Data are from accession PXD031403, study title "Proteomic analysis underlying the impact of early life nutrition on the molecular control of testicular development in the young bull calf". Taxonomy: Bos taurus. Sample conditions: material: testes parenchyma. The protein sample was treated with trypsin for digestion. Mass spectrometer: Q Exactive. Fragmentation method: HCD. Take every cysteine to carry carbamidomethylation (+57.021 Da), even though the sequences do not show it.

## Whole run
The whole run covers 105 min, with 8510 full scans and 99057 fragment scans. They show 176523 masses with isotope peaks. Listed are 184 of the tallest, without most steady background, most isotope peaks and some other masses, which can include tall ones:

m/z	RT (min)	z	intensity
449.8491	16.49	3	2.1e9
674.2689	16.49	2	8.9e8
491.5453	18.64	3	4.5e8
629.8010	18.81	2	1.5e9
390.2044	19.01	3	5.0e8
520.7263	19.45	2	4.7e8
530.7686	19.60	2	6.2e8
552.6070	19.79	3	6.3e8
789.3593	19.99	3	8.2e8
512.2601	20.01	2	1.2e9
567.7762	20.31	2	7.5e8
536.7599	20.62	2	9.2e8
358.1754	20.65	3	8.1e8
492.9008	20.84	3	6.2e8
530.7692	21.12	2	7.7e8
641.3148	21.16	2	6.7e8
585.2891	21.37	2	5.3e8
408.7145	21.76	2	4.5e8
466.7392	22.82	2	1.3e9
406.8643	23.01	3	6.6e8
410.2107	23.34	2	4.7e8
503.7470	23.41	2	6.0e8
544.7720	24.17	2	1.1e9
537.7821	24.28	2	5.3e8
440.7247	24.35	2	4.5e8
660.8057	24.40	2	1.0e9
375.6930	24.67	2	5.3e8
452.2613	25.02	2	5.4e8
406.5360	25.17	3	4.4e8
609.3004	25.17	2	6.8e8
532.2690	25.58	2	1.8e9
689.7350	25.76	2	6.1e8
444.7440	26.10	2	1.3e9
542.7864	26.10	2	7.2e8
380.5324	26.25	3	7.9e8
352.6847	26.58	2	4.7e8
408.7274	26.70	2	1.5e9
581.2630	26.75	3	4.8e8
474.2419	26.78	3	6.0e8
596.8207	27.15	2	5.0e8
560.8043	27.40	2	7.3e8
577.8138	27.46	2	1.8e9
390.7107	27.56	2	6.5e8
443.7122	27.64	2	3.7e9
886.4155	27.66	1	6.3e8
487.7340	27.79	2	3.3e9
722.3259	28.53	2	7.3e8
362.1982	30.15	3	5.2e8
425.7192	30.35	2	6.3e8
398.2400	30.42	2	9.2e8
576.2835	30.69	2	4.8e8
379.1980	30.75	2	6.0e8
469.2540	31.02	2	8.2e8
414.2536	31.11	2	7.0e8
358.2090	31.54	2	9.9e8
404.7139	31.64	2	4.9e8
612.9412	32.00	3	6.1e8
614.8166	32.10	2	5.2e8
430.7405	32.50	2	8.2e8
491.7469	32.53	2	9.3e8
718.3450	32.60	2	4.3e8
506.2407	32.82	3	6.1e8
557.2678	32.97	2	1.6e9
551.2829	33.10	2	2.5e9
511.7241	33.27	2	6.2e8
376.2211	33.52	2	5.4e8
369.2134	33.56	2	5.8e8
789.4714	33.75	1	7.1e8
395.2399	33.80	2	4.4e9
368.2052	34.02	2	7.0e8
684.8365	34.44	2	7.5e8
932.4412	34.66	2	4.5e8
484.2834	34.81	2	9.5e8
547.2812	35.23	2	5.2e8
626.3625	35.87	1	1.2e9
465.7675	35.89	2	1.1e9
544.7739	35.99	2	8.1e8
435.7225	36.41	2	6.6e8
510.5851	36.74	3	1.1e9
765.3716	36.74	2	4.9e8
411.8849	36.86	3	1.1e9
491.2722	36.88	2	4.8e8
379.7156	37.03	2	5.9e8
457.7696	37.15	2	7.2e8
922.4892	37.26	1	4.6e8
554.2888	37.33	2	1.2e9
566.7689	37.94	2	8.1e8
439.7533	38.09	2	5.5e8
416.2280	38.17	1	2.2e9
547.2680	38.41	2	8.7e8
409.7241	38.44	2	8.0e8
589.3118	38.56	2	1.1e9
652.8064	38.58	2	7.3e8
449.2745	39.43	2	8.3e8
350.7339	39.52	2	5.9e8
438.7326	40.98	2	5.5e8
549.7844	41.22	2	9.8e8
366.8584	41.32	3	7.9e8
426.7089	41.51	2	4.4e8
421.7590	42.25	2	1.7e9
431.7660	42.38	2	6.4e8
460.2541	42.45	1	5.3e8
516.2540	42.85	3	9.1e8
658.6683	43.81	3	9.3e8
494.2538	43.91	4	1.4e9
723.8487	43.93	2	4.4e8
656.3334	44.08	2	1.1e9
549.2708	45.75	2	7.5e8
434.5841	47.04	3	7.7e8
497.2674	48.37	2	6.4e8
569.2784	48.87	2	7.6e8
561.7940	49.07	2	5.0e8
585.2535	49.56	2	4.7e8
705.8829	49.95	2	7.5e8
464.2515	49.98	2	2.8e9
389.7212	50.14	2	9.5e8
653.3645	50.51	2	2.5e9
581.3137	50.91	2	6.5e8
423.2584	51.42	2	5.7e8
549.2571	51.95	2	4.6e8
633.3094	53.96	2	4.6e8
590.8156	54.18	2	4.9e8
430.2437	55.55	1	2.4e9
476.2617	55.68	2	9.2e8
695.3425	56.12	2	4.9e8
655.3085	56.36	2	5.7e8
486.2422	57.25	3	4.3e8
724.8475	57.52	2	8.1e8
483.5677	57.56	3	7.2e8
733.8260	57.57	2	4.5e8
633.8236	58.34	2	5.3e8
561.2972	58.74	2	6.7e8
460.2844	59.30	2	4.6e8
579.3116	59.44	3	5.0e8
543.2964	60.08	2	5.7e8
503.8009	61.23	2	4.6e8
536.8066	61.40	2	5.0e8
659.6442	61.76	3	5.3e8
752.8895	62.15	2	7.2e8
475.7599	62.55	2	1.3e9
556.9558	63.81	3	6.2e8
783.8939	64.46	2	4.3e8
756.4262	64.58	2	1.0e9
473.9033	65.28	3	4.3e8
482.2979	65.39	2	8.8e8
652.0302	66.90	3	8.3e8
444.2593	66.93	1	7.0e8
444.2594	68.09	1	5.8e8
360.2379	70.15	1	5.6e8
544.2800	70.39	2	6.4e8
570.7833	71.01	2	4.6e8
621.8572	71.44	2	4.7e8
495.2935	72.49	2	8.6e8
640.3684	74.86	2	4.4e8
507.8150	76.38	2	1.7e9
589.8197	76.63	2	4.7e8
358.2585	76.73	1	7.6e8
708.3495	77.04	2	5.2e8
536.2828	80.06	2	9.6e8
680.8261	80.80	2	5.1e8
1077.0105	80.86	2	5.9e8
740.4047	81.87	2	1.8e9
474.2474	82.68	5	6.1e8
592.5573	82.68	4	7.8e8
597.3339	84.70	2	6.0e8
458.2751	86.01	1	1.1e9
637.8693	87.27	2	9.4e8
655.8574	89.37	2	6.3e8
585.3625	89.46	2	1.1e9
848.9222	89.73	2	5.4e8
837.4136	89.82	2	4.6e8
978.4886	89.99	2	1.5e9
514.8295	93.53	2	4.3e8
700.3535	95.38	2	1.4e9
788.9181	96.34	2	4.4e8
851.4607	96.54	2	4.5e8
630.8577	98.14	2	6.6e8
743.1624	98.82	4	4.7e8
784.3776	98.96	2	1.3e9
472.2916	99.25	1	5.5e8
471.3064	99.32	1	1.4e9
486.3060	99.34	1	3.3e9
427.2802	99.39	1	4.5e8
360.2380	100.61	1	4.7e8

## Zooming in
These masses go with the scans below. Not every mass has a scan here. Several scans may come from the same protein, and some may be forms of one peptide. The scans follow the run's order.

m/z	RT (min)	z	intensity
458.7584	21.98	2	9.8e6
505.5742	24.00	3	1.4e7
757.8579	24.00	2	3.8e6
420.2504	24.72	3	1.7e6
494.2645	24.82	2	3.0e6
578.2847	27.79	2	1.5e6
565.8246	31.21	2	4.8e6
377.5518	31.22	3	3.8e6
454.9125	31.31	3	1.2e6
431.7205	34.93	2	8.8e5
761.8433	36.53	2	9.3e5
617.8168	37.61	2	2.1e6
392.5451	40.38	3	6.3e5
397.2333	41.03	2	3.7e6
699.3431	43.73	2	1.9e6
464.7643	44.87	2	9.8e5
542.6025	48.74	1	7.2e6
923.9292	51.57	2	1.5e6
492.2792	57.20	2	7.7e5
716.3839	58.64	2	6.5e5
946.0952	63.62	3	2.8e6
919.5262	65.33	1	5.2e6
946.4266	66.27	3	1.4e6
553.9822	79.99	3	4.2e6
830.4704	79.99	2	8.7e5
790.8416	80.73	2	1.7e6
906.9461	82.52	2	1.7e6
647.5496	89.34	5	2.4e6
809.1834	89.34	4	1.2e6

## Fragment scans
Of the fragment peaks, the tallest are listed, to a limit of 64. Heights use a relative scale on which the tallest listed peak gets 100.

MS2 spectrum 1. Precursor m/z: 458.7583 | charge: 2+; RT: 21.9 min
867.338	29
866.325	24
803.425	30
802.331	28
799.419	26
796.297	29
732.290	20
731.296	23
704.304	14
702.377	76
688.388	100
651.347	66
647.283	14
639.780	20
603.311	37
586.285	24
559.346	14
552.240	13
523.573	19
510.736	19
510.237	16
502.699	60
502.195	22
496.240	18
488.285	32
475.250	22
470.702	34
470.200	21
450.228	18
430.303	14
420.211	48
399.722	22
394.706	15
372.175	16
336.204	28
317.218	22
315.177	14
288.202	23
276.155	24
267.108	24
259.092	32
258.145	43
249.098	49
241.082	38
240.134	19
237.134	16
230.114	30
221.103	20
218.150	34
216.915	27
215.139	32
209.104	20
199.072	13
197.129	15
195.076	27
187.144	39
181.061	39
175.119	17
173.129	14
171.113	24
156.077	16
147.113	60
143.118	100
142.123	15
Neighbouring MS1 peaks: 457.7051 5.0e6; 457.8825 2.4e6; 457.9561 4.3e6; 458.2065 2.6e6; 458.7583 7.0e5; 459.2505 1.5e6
Top candidate: LTVQEGAAK (0.99)
Protein: E3 ubiquitin/ISG15 ligase TRIM25 (TRIM25, A6QLA8)
Annotated peaks:
y1 147.11
a2 187.14
b2-18 197.13
b2 215.14
y2 218.15
y5 475.25
y6-17 586.29
y6 603.31
y7 702.38
y8 803.43

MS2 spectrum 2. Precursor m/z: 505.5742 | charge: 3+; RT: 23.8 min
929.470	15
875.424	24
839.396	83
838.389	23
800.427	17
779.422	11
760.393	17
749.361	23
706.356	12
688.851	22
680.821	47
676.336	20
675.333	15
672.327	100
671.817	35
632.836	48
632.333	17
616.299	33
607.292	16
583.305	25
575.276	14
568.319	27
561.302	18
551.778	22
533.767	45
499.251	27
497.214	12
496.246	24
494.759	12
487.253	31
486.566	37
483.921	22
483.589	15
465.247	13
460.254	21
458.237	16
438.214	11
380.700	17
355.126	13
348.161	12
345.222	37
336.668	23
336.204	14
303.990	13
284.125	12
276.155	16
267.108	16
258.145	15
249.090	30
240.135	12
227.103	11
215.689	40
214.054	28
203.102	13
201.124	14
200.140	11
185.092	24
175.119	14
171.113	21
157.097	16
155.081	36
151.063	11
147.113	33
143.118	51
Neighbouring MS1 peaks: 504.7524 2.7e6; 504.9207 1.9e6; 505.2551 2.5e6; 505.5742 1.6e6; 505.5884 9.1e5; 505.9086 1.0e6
Top candidate: GPEENLDQAREEK (0.99)
Protein: Alpha-adducin (ADD1, A0A3Q1N7L7)
Annotated peaks:
y1 147.11
b2 155.08
y3^2 203.10
y2-18 258.15
y2 276.16
b3 284.13
y6^2 380.70
y7^2 438.21
y12^3 486.57
y8^2 494.76
y9^2 551.78
y4 561.30
y10-18^2 607.29
y10^2 616.30
y5 632.33
y11-18^2 671.82
y11^2 680.82
y6 760.39
y7 875.42
Probably mixed in: TM[Oxidation]VVHEKPDDLGR (3+, m/z 504.92): y1 175.12, b2 249.09, y3 345.22, b3 348.16, y4 460.25, y5 575.28, y6 672.33, y7 800.43, y8 929.47

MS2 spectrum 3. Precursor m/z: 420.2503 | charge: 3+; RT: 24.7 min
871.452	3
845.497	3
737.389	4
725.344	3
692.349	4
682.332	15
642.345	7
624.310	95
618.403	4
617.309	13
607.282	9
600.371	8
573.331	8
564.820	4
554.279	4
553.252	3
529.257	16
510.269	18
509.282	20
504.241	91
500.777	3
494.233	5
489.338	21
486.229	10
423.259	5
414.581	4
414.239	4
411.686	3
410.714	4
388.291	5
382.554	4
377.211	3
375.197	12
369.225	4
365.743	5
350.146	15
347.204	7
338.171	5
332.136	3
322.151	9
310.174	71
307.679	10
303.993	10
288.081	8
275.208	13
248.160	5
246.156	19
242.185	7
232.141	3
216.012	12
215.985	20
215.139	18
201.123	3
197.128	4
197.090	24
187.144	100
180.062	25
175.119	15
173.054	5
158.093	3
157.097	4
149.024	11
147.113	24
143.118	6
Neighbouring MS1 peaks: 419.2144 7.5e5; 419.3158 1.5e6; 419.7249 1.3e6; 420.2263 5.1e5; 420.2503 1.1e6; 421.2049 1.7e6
Top candidate: LKGDDLQTIKK (0.99)
Protein: Heterogeneous nuclear ribonucleoprotein C (C1/C2) (HNRPC, Q3SX47)
Annotated peaks:
y1 147.11
b2 242.19
y2 275.21
y6^2 365.74
y10^3 382.55
y3 388.29
b4 414.24
precursor-17^3 414.58
y7^2 423.26
y4 489.34
y9^2 509.28
b5 529.26
y10-17^2 564.82
y10^2 573.33
y5-17 600.37
b6 642.35
y7 845.50
b8 871.45

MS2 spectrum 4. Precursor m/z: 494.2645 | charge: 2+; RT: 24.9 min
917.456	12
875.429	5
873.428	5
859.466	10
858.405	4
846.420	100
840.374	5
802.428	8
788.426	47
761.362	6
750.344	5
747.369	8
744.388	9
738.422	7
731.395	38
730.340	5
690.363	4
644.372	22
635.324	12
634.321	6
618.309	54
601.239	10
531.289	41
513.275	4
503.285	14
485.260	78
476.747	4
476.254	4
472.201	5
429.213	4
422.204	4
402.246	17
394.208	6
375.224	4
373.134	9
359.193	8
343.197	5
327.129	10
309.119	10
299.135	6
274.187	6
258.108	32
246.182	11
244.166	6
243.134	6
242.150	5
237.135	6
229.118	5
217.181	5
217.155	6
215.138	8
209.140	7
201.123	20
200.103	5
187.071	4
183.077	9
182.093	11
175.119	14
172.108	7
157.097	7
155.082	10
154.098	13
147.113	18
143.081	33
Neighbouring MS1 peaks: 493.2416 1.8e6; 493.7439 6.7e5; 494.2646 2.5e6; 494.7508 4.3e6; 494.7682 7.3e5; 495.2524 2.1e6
Top candidate: QAGSLEQVR (0.99)
Protein: Rab GTPase-binding effector protein 2 (RABEP2, A4FUG8)
Annotated peaks:
a2 172.11
y1 175.12
b2-18 182.09
b2-17 183.08
b2 200.10
y2 274.19
b4-17 327.13
y3 402.25
precursor-18^2 485.26
y4-18 513.28
y4 531.29
y5 644.37
y7 788.43
y8 859.47

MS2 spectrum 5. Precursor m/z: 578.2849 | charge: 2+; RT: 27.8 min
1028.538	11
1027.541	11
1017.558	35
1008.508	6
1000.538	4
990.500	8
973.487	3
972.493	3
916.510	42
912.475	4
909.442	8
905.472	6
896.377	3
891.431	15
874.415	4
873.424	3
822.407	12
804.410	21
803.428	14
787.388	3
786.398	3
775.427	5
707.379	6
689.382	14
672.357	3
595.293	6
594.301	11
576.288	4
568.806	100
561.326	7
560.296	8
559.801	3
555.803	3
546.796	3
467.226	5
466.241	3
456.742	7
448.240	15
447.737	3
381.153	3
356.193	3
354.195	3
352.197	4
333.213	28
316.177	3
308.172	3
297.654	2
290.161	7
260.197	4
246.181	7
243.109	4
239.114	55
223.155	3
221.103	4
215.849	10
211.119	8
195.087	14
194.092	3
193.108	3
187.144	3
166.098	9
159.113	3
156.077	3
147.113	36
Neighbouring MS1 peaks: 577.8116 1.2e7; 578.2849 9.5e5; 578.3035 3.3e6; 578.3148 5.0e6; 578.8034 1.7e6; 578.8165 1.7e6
Top candidate: DQHSGLEEIK (0.90)
Protein: MIT domain-containing protein 1 (MITD1, E1BGA2)
Annotated peaks:
y1 147.11
y2 260.20
b3 381.15
y8-18^2 447.74
y8^2 456.74
y7 775.43
b8 896.38
y8 912.48
Probably mixed in: HTLNQIDSVK (2+, m/z 577.81): b2 239.11, y2 246.18, y3 333.21, b3 352.20, y4 448.24, b4 466.24, y5 561.33, b5 594.30, y6 689.38, b6 707.38, y7 803.43, b7 822.41, b8 909.44, y8 916.51, b9 1008.51, y9 1017.56

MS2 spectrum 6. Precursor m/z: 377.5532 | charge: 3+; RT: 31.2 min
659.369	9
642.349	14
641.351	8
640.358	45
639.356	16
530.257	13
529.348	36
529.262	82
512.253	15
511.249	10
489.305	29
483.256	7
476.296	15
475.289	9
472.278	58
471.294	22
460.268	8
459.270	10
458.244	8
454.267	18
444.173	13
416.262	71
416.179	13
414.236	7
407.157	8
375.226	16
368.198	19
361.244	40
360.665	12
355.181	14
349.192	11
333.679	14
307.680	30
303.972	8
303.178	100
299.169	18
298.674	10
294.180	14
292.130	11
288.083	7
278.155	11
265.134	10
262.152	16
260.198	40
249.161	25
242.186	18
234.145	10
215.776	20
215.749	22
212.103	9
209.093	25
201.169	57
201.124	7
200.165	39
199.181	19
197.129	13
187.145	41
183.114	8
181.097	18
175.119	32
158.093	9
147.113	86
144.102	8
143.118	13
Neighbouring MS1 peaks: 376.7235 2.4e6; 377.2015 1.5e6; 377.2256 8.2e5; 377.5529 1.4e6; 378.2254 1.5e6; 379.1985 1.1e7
Compared with scan 3, this peptide measures about 128.09 Da lighter. The peaks in common include scan 3's b2, b4, b5, b6 and y1. Shifted by that mass: scan 3's y3 to 260.20 (y2 here), y4 to 361.24 (y3 here).
Top candidate: LKGDDLQTIK (0.99)
Protein: Heterogeneous nuclear ribonucleoprotein C (C1/C2) (HNRPC, Q3SX47)
Annotated peaks:
y1 147.11
b2 242.19
y2 260.20
b5^2 265.13
y7^3 278.16
int GDD 288.08
y3 361.24
b4 414.24
int KGDD 416.18
y4-18 471.29
y4-17 472.28
y4 489.31
b5-18 511.25
b5 529.26
b6 642.35

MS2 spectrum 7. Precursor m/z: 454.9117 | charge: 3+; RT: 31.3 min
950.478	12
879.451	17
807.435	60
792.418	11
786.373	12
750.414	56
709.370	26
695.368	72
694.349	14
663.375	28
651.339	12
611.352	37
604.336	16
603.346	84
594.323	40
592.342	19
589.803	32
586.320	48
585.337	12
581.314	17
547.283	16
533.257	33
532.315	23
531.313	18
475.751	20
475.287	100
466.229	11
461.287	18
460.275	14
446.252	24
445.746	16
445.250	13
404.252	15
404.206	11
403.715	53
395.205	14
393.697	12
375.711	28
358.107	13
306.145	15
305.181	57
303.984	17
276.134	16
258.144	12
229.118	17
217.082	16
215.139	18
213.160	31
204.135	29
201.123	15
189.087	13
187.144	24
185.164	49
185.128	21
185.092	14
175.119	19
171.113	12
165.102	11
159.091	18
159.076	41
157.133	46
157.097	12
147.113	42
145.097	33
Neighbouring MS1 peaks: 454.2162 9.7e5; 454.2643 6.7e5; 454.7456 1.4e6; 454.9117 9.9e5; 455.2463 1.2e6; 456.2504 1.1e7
Top candidate: ALIDASEASTTRK (0.99)
Protein: E3 ubiquitin/ISG15 ligase TRIM25 (TRIM25, A6QLA8)
Annotated peaks:
y1 147.11
a2 157.13
b2 185.13
y9^2 475.75
y10^2 533.26
y11^2 589.80
y5 592.34
y6 663.38
y7 792.42
y8 879.45
y9 950.48

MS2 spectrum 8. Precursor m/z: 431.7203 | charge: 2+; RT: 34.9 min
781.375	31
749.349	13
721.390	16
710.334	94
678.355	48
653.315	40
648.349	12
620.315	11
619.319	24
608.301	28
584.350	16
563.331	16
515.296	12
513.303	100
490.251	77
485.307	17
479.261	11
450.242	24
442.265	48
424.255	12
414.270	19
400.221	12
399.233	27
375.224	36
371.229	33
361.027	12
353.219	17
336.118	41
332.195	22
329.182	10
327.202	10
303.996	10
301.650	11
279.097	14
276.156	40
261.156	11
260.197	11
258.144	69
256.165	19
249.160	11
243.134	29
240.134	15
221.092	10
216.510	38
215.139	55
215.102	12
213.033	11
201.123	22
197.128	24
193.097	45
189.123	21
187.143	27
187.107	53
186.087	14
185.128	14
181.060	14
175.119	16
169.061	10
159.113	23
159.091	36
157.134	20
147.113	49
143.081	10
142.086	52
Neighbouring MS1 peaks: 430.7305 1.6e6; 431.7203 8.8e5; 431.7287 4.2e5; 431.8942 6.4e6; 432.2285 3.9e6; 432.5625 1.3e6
Top candidate: unassigned

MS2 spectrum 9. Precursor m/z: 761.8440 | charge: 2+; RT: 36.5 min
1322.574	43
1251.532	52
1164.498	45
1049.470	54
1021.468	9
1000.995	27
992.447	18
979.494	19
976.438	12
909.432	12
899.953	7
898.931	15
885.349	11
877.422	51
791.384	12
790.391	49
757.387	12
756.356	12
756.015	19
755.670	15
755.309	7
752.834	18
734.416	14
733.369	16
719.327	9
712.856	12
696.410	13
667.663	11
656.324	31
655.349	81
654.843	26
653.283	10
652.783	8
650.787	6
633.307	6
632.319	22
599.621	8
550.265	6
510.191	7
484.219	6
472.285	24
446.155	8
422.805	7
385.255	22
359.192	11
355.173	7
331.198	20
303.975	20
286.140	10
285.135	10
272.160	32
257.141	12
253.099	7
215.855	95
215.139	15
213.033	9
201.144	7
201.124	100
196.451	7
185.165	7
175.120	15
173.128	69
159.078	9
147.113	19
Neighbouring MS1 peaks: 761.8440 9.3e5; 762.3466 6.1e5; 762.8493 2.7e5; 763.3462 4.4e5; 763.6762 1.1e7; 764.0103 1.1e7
Top candidate: SLASDGDSGTCSPLR (0.99)
Protein: Alpha-adducin (ADD1, A0A3Q1N7L7)
Annotated peaks:
int AS 159.08
a2 173.13
y1 175.12
b2 201.12
b3 272.16
a4 331.20
b4 359.19
y3 385.26
y4 472.29
y5 632.32
y13-18^2 652.78
y13-17^2 653.28
y6 733.37
precursor-18^2 752.83
y7 790.39
y8 877.42
y9 992.45
y10 1049.47
y11 1164.50
y12 1251.53
y13 1322.57

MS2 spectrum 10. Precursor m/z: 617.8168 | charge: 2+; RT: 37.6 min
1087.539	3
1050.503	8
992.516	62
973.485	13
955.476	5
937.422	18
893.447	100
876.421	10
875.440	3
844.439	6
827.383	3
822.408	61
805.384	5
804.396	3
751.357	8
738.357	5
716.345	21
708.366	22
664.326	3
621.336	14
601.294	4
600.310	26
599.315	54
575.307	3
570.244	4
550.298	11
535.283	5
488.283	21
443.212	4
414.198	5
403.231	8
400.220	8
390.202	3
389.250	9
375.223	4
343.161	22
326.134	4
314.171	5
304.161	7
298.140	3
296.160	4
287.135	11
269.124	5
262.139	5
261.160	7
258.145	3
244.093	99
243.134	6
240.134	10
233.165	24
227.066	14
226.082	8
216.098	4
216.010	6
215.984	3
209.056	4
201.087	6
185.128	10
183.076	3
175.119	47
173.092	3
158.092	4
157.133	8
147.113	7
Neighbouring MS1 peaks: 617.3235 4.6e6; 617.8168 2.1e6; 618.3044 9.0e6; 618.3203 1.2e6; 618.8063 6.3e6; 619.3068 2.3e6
Against scan 7, the neutral mass is about 128.09 Da lighter. Shared peaks include scan 7's b2. Shifted by that mass: scan 7's y6 to 535.28 (y5 here), y7 to 664.33 (y6 here), y8 to 751.36 (y7 here).
Top candidate: ALIDASEASTTR (0.99)
Protein: E3 ubiquitin/ISG15 ligase TRIM25 (TRIM25, A6QLA8)
Annotated peaks:
a2 157.13
y1-17 158.09
y1 175.12
b2 185.13
y5 535.28
y6 664.33
y7 751.36
y9 937.42
y10 1050.50
Probably mixed in: DQVANSAFVER (2+, m/z 618.30): b2 244.09, y2 304.16, b3 343.16, y3 403.23, b4 414.20, y4 550.30, y5 621.34, y6 708.37, y7 822.41, y8 893.45, y9 992.52

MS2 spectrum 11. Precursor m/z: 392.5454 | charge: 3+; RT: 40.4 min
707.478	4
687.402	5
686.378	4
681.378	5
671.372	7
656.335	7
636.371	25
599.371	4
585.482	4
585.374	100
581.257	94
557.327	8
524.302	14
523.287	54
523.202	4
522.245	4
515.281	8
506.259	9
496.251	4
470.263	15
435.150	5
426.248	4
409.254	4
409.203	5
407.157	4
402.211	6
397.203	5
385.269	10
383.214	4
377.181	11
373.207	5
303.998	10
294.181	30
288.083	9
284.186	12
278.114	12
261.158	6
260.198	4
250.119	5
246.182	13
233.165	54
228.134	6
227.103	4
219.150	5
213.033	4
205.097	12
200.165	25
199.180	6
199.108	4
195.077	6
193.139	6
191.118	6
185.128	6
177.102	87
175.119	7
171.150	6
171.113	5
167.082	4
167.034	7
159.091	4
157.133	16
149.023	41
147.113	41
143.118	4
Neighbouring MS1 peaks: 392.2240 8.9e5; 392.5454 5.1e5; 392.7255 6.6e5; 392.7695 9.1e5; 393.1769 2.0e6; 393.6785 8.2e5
Top candidate: LAPTHWPPEK (0.90)
Protein: GDP-fucose protein O-fucosyltransferase 1 (POFUT1, A0A3Q1MQ73)
Annotated peaks:
y1 147.11
a2 157.13
imm W 159.09
b2 185.13
y3 373.21
y6^2 397.20
b7^2 402.21
y4 470.26
y8^2 496.25
b9-18^2 506.26
y5 656.34

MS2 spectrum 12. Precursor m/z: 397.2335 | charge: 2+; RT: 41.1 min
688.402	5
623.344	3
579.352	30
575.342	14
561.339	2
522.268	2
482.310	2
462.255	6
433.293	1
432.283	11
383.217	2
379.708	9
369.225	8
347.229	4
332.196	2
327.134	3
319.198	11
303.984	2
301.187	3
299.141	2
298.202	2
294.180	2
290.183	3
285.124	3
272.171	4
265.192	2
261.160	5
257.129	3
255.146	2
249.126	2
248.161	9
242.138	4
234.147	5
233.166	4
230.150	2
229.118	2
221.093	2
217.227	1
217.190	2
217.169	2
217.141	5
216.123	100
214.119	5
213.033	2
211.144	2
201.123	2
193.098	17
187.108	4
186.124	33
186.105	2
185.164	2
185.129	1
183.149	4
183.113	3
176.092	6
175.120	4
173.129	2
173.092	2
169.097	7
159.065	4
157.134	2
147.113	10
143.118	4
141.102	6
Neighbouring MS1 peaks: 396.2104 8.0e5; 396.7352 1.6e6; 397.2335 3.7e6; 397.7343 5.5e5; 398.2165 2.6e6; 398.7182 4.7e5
Top candidate: DVPLPPR (0.90) or NVFLATK at M+1 (0.05)
Protein: Protein YIF1A (YIF1A, Q3T196)
Annotated peaks (first sequence):
y1 175.12
a2 187.11
y2-17 255.15
y2 272.17
y5^2 290.18
y3 369.23
y4 482.31
y5 579.35

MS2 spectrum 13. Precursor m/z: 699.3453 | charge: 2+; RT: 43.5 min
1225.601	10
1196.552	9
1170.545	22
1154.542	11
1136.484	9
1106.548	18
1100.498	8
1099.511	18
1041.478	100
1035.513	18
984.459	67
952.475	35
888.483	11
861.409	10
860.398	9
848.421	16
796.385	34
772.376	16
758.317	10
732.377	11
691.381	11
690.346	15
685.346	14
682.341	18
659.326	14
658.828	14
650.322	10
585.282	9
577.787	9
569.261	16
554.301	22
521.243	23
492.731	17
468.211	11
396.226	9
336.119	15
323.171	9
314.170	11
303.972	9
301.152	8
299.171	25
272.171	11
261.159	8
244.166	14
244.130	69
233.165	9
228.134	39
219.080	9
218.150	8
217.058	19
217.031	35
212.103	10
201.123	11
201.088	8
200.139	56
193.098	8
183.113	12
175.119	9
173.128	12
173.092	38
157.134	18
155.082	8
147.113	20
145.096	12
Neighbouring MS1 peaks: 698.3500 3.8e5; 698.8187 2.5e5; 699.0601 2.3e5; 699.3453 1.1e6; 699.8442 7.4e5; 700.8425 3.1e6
Top candidate: TAALGPDSMGGPAPR (0.99)
Protein: Protein YIF1A (YIF1A, Q3T196)
Annotated peaks:
a2 145.10
b2-18 155.08
b2 173.09
y1 175.12
int GGP 212.10
int SM 219.08
b3 244.13
y2 272.17
int GPAP 323.17
b5-18 396.23
y10^2 492.73
y11^2 521.24
y6 554.30
y12^2 577.79
y7 685.35
precursor-18^2 690.35
y8 772.38
y10 984.46
y11 1041.48
y13 1225.60

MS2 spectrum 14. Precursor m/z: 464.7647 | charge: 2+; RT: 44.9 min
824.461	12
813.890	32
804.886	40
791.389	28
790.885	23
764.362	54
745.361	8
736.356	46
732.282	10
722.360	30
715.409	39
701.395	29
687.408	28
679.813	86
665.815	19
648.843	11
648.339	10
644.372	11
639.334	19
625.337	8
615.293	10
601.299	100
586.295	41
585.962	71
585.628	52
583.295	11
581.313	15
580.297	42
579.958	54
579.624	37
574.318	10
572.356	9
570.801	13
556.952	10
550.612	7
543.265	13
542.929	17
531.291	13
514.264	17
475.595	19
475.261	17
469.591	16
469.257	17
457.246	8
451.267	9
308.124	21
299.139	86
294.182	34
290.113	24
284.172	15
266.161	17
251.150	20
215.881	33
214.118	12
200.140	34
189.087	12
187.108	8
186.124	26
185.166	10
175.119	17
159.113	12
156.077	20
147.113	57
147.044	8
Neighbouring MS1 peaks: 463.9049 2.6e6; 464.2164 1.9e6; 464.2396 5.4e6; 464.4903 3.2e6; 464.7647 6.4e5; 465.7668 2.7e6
Top candidate: NVALGDAIR (0.90)
Protein: Importin 4 (IPO4, A0A3Q1N3C7)
Annotated peaks:
y1 175.12
a2 186.12
b2 214.12
y5-17 514.26
y5 531.29
y6 644.37
y7 715.41

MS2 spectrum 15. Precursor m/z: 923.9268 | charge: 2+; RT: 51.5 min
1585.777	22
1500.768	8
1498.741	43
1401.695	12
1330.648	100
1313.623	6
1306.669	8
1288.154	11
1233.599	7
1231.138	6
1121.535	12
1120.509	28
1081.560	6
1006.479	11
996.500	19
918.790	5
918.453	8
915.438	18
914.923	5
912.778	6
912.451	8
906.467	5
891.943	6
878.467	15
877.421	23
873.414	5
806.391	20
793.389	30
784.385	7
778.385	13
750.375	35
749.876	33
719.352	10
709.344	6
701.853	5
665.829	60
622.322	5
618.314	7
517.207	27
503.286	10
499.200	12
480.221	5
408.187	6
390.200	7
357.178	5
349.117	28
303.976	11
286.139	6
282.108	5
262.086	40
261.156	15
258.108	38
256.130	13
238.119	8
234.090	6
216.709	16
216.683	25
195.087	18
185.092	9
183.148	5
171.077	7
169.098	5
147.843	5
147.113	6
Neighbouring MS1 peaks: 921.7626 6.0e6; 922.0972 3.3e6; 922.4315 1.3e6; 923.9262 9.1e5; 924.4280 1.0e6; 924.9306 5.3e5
Top candidate: TCSPAPLNEASTDLENK (0.99)
Protein: E3 ubiquitin/ISG15 ligase TRIM25 (TRIM25, A6QLA8)
Annotated peaks:
y1 147.11
int PA 169.10
int SP 185.09
a2 234.09
int SPA-18 238.12
int SPA 256.13
y2 261.16
b2 262.09
b3 349.12
int LNE 357.18
y3 390.20
b5-18 499.20
y4 503.29
b5 517.21
y5 618.31
int PAPLNE 622.32
y12^2 665.83
b7-18 709.34
y6 719.35
y14^2 749.88
y14^2 M+1 750.38
y15-18^2 784.39
y15^2 793.39
y7 806.39
y16^2 873.41
y8 877.42
precursor-18^2 914.92
y9 1006.48
y10 1120.51
y11 1233.60
y12-17 1313.62
y12 1330.65
y13 1401.70
y14 1498.74
y15 1585.78

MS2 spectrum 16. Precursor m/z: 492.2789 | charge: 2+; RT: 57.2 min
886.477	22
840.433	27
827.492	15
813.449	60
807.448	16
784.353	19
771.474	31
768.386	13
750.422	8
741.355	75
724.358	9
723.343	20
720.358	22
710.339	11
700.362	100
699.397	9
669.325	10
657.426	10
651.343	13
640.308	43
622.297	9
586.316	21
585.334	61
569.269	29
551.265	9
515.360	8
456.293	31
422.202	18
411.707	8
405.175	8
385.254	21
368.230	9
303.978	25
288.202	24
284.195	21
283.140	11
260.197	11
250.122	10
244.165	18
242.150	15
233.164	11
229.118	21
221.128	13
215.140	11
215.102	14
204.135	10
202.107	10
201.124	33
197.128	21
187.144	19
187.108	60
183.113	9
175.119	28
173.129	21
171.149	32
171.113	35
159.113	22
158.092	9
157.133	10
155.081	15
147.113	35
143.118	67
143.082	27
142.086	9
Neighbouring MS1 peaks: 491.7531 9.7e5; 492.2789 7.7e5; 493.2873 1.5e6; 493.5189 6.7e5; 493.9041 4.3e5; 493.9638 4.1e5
Top candidate: GIIDEAPLR (0.99)
Protein: Rab GTPase-binding effector protein 2 (RABEP2, A4FUG8)
Annotated peaks:
a2 143.12
y1-17 158.09
b2 171.11
y1 175.12
b3 284.20
y2 288.20
y3-17 368.23
y3 385.25
y4 456.29
y5 585.33
y6 700.36
y7 813.45

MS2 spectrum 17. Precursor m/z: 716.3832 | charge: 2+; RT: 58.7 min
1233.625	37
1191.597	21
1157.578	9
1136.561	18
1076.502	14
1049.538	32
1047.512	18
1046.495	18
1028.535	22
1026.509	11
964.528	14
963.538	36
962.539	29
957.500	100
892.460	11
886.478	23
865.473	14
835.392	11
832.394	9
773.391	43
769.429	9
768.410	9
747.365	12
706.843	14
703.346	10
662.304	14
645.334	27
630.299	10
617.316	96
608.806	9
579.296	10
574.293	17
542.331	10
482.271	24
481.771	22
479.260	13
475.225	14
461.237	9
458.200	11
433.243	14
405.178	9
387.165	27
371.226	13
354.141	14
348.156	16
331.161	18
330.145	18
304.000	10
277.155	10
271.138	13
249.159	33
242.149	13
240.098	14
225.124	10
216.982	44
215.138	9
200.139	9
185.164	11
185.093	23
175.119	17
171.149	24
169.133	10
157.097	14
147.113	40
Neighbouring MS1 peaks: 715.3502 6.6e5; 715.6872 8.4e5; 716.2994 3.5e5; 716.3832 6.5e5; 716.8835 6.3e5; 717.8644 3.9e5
Top candidate: VVPSYLQAVNGER (0.99)
Protein: Importin 4 (IPO4, A0A3Q1N3C7)
Annotated peaks:
a2 171.15
y1 175.12
int VNG 271.14
int PSY-18 330.15
int PSY 348.16
y4-17 458.20
int PSYL 461.24
y4 475.23
y5 574.29
y11-17^2 608.81
y11^2 617.32
y6 645.33
b7-18 769.43
y7 773.39
y8 886.48
y9 1049.54
y10 1136.56
y11 1233.63

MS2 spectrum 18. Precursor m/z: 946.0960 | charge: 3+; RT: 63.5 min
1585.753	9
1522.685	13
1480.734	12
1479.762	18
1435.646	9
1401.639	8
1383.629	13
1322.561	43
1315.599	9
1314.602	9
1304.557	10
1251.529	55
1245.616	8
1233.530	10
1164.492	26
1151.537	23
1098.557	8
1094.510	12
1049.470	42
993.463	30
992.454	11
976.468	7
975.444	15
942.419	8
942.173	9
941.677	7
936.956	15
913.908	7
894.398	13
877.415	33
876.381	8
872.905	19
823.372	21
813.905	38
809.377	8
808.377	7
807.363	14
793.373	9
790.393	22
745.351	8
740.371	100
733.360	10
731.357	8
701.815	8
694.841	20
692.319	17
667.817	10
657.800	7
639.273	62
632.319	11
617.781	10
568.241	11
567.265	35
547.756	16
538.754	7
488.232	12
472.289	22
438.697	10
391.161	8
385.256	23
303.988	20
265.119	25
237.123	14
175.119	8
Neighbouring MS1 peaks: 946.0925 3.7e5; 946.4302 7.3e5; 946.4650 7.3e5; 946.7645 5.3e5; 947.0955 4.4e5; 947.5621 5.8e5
Compared with scan 9, the neutral mass is about 1313.59 Da heavier. Shared peaks include scan 9's y6, y7, y8, y9, y10, y11, y12 and y13. Moved by the same mass: that scan's b3 to 1585.75 (b16 here).
Top candidate: HSDVEAPASVTGYSLASDGDSGTCSPLR (0.99)
Protein: Alpha-adducin (ADD1, A0A3Q1N7L7)
Annotated peaks:
y1 175.12
y3 385.26
b9-18^2 438.70
y4 472.29
b10-18^2 488.23
b11-18^2 538.75
b11^2 547.76
b12-18^2 567.27
b5 568.24
y5 632.32
b6 639.27
b13^2 657.80
b14-18^2 692.32
y6 733.36
y7 790.39
b16^2 793.37
b8 807.36
b9-18 876.38
y8 877.42
b9 894.40
b19-18^2 913.91
b10-18 975.44
y9 992.45
b10 993.46
y10 1049.47
b11 1094.51
b12 1151.54
y11 1164.49
y12-18 1233.53
y12 1251.53
y13-18 1304.56
b13 1314.60
b13 M+1 1315.60
y13 1322.56
b14-18 1383.63
b14 1401.64
y14 1435.65
y15 1522.69
b16 1585.75

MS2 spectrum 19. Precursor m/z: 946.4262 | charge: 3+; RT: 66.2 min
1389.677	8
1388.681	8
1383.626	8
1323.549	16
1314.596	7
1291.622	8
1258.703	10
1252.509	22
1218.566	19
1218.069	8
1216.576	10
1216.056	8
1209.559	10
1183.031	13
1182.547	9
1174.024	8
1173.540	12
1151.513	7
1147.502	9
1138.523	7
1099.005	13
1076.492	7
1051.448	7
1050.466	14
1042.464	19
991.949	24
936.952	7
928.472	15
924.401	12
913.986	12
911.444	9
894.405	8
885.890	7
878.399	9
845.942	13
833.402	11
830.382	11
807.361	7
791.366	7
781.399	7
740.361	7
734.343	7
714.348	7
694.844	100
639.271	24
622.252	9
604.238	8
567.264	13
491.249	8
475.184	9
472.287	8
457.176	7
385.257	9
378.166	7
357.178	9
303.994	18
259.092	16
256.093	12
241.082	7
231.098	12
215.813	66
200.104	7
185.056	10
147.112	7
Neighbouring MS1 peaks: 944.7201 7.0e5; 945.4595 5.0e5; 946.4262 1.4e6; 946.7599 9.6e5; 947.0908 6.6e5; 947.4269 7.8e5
Top candidate: no reliable match

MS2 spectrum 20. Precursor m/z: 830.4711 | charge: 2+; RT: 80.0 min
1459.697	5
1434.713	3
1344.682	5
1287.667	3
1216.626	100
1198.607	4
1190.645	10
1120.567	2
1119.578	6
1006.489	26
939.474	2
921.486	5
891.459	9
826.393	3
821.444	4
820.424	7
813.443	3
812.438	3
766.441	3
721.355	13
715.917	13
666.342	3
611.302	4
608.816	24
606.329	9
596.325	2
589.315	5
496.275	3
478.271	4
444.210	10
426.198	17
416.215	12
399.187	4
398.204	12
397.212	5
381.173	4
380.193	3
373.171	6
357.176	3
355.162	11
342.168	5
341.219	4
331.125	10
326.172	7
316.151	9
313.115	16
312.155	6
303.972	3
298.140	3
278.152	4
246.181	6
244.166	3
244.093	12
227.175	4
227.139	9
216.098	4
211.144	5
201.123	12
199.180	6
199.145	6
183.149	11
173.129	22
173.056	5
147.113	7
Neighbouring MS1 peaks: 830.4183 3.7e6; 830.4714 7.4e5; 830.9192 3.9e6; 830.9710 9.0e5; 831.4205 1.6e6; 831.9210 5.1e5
Top candidate: GATPYGGVKLEDLIVK (0.90)
Protein: Acetyl-CoA acetyltransferase, mitochondrial (ACAT1, Q29RZ0)
Annotated peaks:
y1 147.11
y2 246.18
y13^2 715.92
y14^2 766.44
Probably mixed in: SLDGAPIDAVDQSLMK (2+, m/z 830.42): b2 201.12, y2 278.15, b3 316.15, b4 373.17, b5 444.21, y4 478.27, y5 606.33, y6 721.36, y7 820.42, y8 891.46, b10 939.47, y9 1006.49, y10 1119.58, y11 1216.63, y12 1287.67, y13 1344.68

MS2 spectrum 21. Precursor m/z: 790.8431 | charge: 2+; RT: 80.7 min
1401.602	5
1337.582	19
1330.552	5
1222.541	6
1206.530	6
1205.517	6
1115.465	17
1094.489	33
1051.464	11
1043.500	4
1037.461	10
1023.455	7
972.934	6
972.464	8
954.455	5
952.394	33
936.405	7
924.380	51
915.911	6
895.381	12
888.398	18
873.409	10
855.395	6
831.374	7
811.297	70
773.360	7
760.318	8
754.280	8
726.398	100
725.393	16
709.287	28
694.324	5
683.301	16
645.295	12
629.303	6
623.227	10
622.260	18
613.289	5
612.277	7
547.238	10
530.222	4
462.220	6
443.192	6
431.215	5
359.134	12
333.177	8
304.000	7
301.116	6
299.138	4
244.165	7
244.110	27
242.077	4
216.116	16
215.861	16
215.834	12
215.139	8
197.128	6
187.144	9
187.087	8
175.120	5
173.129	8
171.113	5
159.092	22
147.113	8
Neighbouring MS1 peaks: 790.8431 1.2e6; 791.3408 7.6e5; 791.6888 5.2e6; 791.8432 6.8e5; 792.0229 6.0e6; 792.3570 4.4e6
Top candidate: unassigned

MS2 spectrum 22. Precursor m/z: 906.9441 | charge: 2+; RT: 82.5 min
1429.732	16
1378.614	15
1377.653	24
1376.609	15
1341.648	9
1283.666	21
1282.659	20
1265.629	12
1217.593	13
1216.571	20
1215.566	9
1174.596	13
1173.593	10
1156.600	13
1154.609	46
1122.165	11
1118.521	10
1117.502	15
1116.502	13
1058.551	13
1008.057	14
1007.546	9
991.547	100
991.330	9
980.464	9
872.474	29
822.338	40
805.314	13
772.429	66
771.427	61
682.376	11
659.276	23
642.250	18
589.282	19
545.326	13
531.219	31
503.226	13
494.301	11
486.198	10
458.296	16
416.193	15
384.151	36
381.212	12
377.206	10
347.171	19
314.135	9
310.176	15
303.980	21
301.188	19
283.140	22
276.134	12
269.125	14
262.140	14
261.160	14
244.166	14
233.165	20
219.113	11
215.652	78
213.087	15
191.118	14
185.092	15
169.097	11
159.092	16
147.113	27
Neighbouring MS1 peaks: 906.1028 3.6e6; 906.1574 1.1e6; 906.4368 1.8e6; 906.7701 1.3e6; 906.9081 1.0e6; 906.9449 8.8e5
Top candidate: DPGNFQYPAETVLAYK (0.99)
Protein: NAD(P)H dehydrogenase [quinone] 1 (NQO1, A0AAA9TJ11)
Annotated peaks:
y1 147.11
a2 185.09
b2 213.09
int PGN 269.13
y2 310.18
y3 381.21
b4 384.15
int PGNF 416.19
y4 494.30
a5 503.23
b5 531.22
b6-17 642.25
b6 659.28
b7-17 805.31
b7 822.34
y9 991.55
y10 1154.61
y11-17 1265.63
y11 1282.66
y11 M+1 1283.67
y12 1429.73

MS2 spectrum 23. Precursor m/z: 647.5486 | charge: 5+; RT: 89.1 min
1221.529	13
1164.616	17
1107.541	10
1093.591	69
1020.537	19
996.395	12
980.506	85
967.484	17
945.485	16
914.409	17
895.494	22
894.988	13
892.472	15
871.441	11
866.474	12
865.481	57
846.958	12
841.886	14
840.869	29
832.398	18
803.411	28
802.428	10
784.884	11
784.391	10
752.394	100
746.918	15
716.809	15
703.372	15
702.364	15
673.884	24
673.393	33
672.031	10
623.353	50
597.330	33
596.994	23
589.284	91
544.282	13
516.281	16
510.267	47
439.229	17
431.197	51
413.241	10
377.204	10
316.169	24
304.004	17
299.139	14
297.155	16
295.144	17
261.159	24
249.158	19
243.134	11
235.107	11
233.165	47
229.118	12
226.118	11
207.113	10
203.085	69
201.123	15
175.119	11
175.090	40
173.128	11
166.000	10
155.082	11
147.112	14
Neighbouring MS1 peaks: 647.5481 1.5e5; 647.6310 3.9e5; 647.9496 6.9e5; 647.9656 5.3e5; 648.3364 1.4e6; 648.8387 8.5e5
Top candidate: FSPEEHPVLALPGAPAQFPVLEEHRPLQK (0.90)
Protein: GDP-fucose protein O-fucosyltransferase 1 (POFUT1, A0A3Q1MQ73)
Annotated peaks:
y1 147.11
a2 207.11
b2 235.11
y8-17^2 510.27
y15^3 596.99
y15^3 M+1 597.33
y18^3 672.03
y12^2 746.92
y13-17^2 802.43
b17^2 871.44
y15^2 894.99
y15^2 M+1 895.49
b10 1107.54
Probably mixed in: MALDIEIATYR (2+, m/z 648.34): y1 175.12, b2 203.09, b3 316.17, b4 431.20, y3 439.23, b5 544.28, y5 623.35, y6 752.39, y8 980.51, y9 1093.59, y10 1164.62

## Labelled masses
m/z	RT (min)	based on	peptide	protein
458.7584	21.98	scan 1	LTVQEGAAK	TRIM25
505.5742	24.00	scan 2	GPEENLDQAREEK	ADD1
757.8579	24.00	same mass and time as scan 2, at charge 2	GPEENLDQAREEK	ADD1
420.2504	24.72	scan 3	LKGDDLQTIKK	HNRPC
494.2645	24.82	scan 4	QAGSLEQVR	RABEP2
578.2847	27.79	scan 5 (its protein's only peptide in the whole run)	DQHSGLEEIK	MITD1 (rests on one peptide)
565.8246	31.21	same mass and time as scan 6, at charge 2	LKGDDLQTIK	HNRPC
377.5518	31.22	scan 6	LKGDDLQTIK	HNRPC
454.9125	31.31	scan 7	ALIDASEASTTRK	TRIM25
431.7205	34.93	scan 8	unassigned	-
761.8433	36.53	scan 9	SLASDGDSGTCSPLR	ADD1
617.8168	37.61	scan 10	ALIDASEASTTR	TRIM25
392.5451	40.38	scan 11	LAPTHWPPEK	POFUT1
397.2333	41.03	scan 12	DVPLPPR	YIF1A
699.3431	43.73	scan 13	TAALGPDSMGGPAPR	YIF1A
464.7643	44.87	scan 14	NVALGDAIR	IPO4
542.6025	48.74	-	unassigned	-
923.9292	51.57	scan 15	TCSPAPLNEASTDLENK	TRIM25
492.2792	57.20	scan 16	GIIDEAPLR	RABEP2
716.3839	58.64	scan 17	VVPSYLQAVNGER	IPO4
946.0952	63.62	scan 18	HSDVEAPASVTGYSLASDGDSGTCSPLR	ADD1
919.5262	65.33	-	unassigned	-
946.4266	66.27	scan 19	unassigned	-
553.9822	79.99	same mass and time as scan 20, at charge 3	GATPYGGVKLEDLIVK	ACAT1
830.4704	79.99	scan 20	GATPYGGVKLEDLIVK	ACAT1
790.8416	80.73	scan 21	unassigned	-
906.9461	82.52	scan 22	DPGNFQYPAETVLAYK	NQO1
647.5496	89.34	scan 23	FSPEEHPVLALPGAPAQFPVLEEHRPLQK	POFUT1
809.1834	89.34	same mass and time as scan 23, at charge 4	FSPEEHPVLALPGAPAQFPVLEEHRPLQK	POFUT1

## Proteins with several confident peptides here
- Scans 1, 7, 10 and 15: 4 peptides of E3 ubiquitin/ISG15 ligase TRIM25 (TRIM25, A6QLA8). These scans cover residues 186-202, 251-263 and 418-426 of its 631 residues.
- Scans 2, 9 and 18: 3 peptides of Alpha-adducin (ADD1, A0A3Q1N7L7). These scans cover residues 407-434 and 616-628 of its 769 residues.
- Scans 3 and 6: 2 peptides of Heterogeneous nuclear ribonucleoprotein C (C1/C2) (HNRPC, Q3SX47). These scans cover residues 176-186 of its 294 residues.
- Scans 4 and 16: 2 peptides of Rab GTPase-binding effector protein 2 (RABEP2, A4FUG8). These scans cover residues 560-577 of its 585 residues.
- Scans 11 and 23: 2 peptides of GDP-fucose protein O-fucosyltransferase 1 (POFUT1, A0A3Q1MQ73). These scans cover residues 115-124 and 185-213 of its 403 residues.
- Scans 12 and 13: 2 peptides of Protein YIF1A (YIF1A, Q3T196). These scans cover residues 125-131 and 251-265 of its 293 residues.
- Scans 14 and 17: 2 peptides of Importin 4 (IPO4, A0A3Q1N3C7). These scans cover residues 256-264 and 751-763 of its 1148 residues.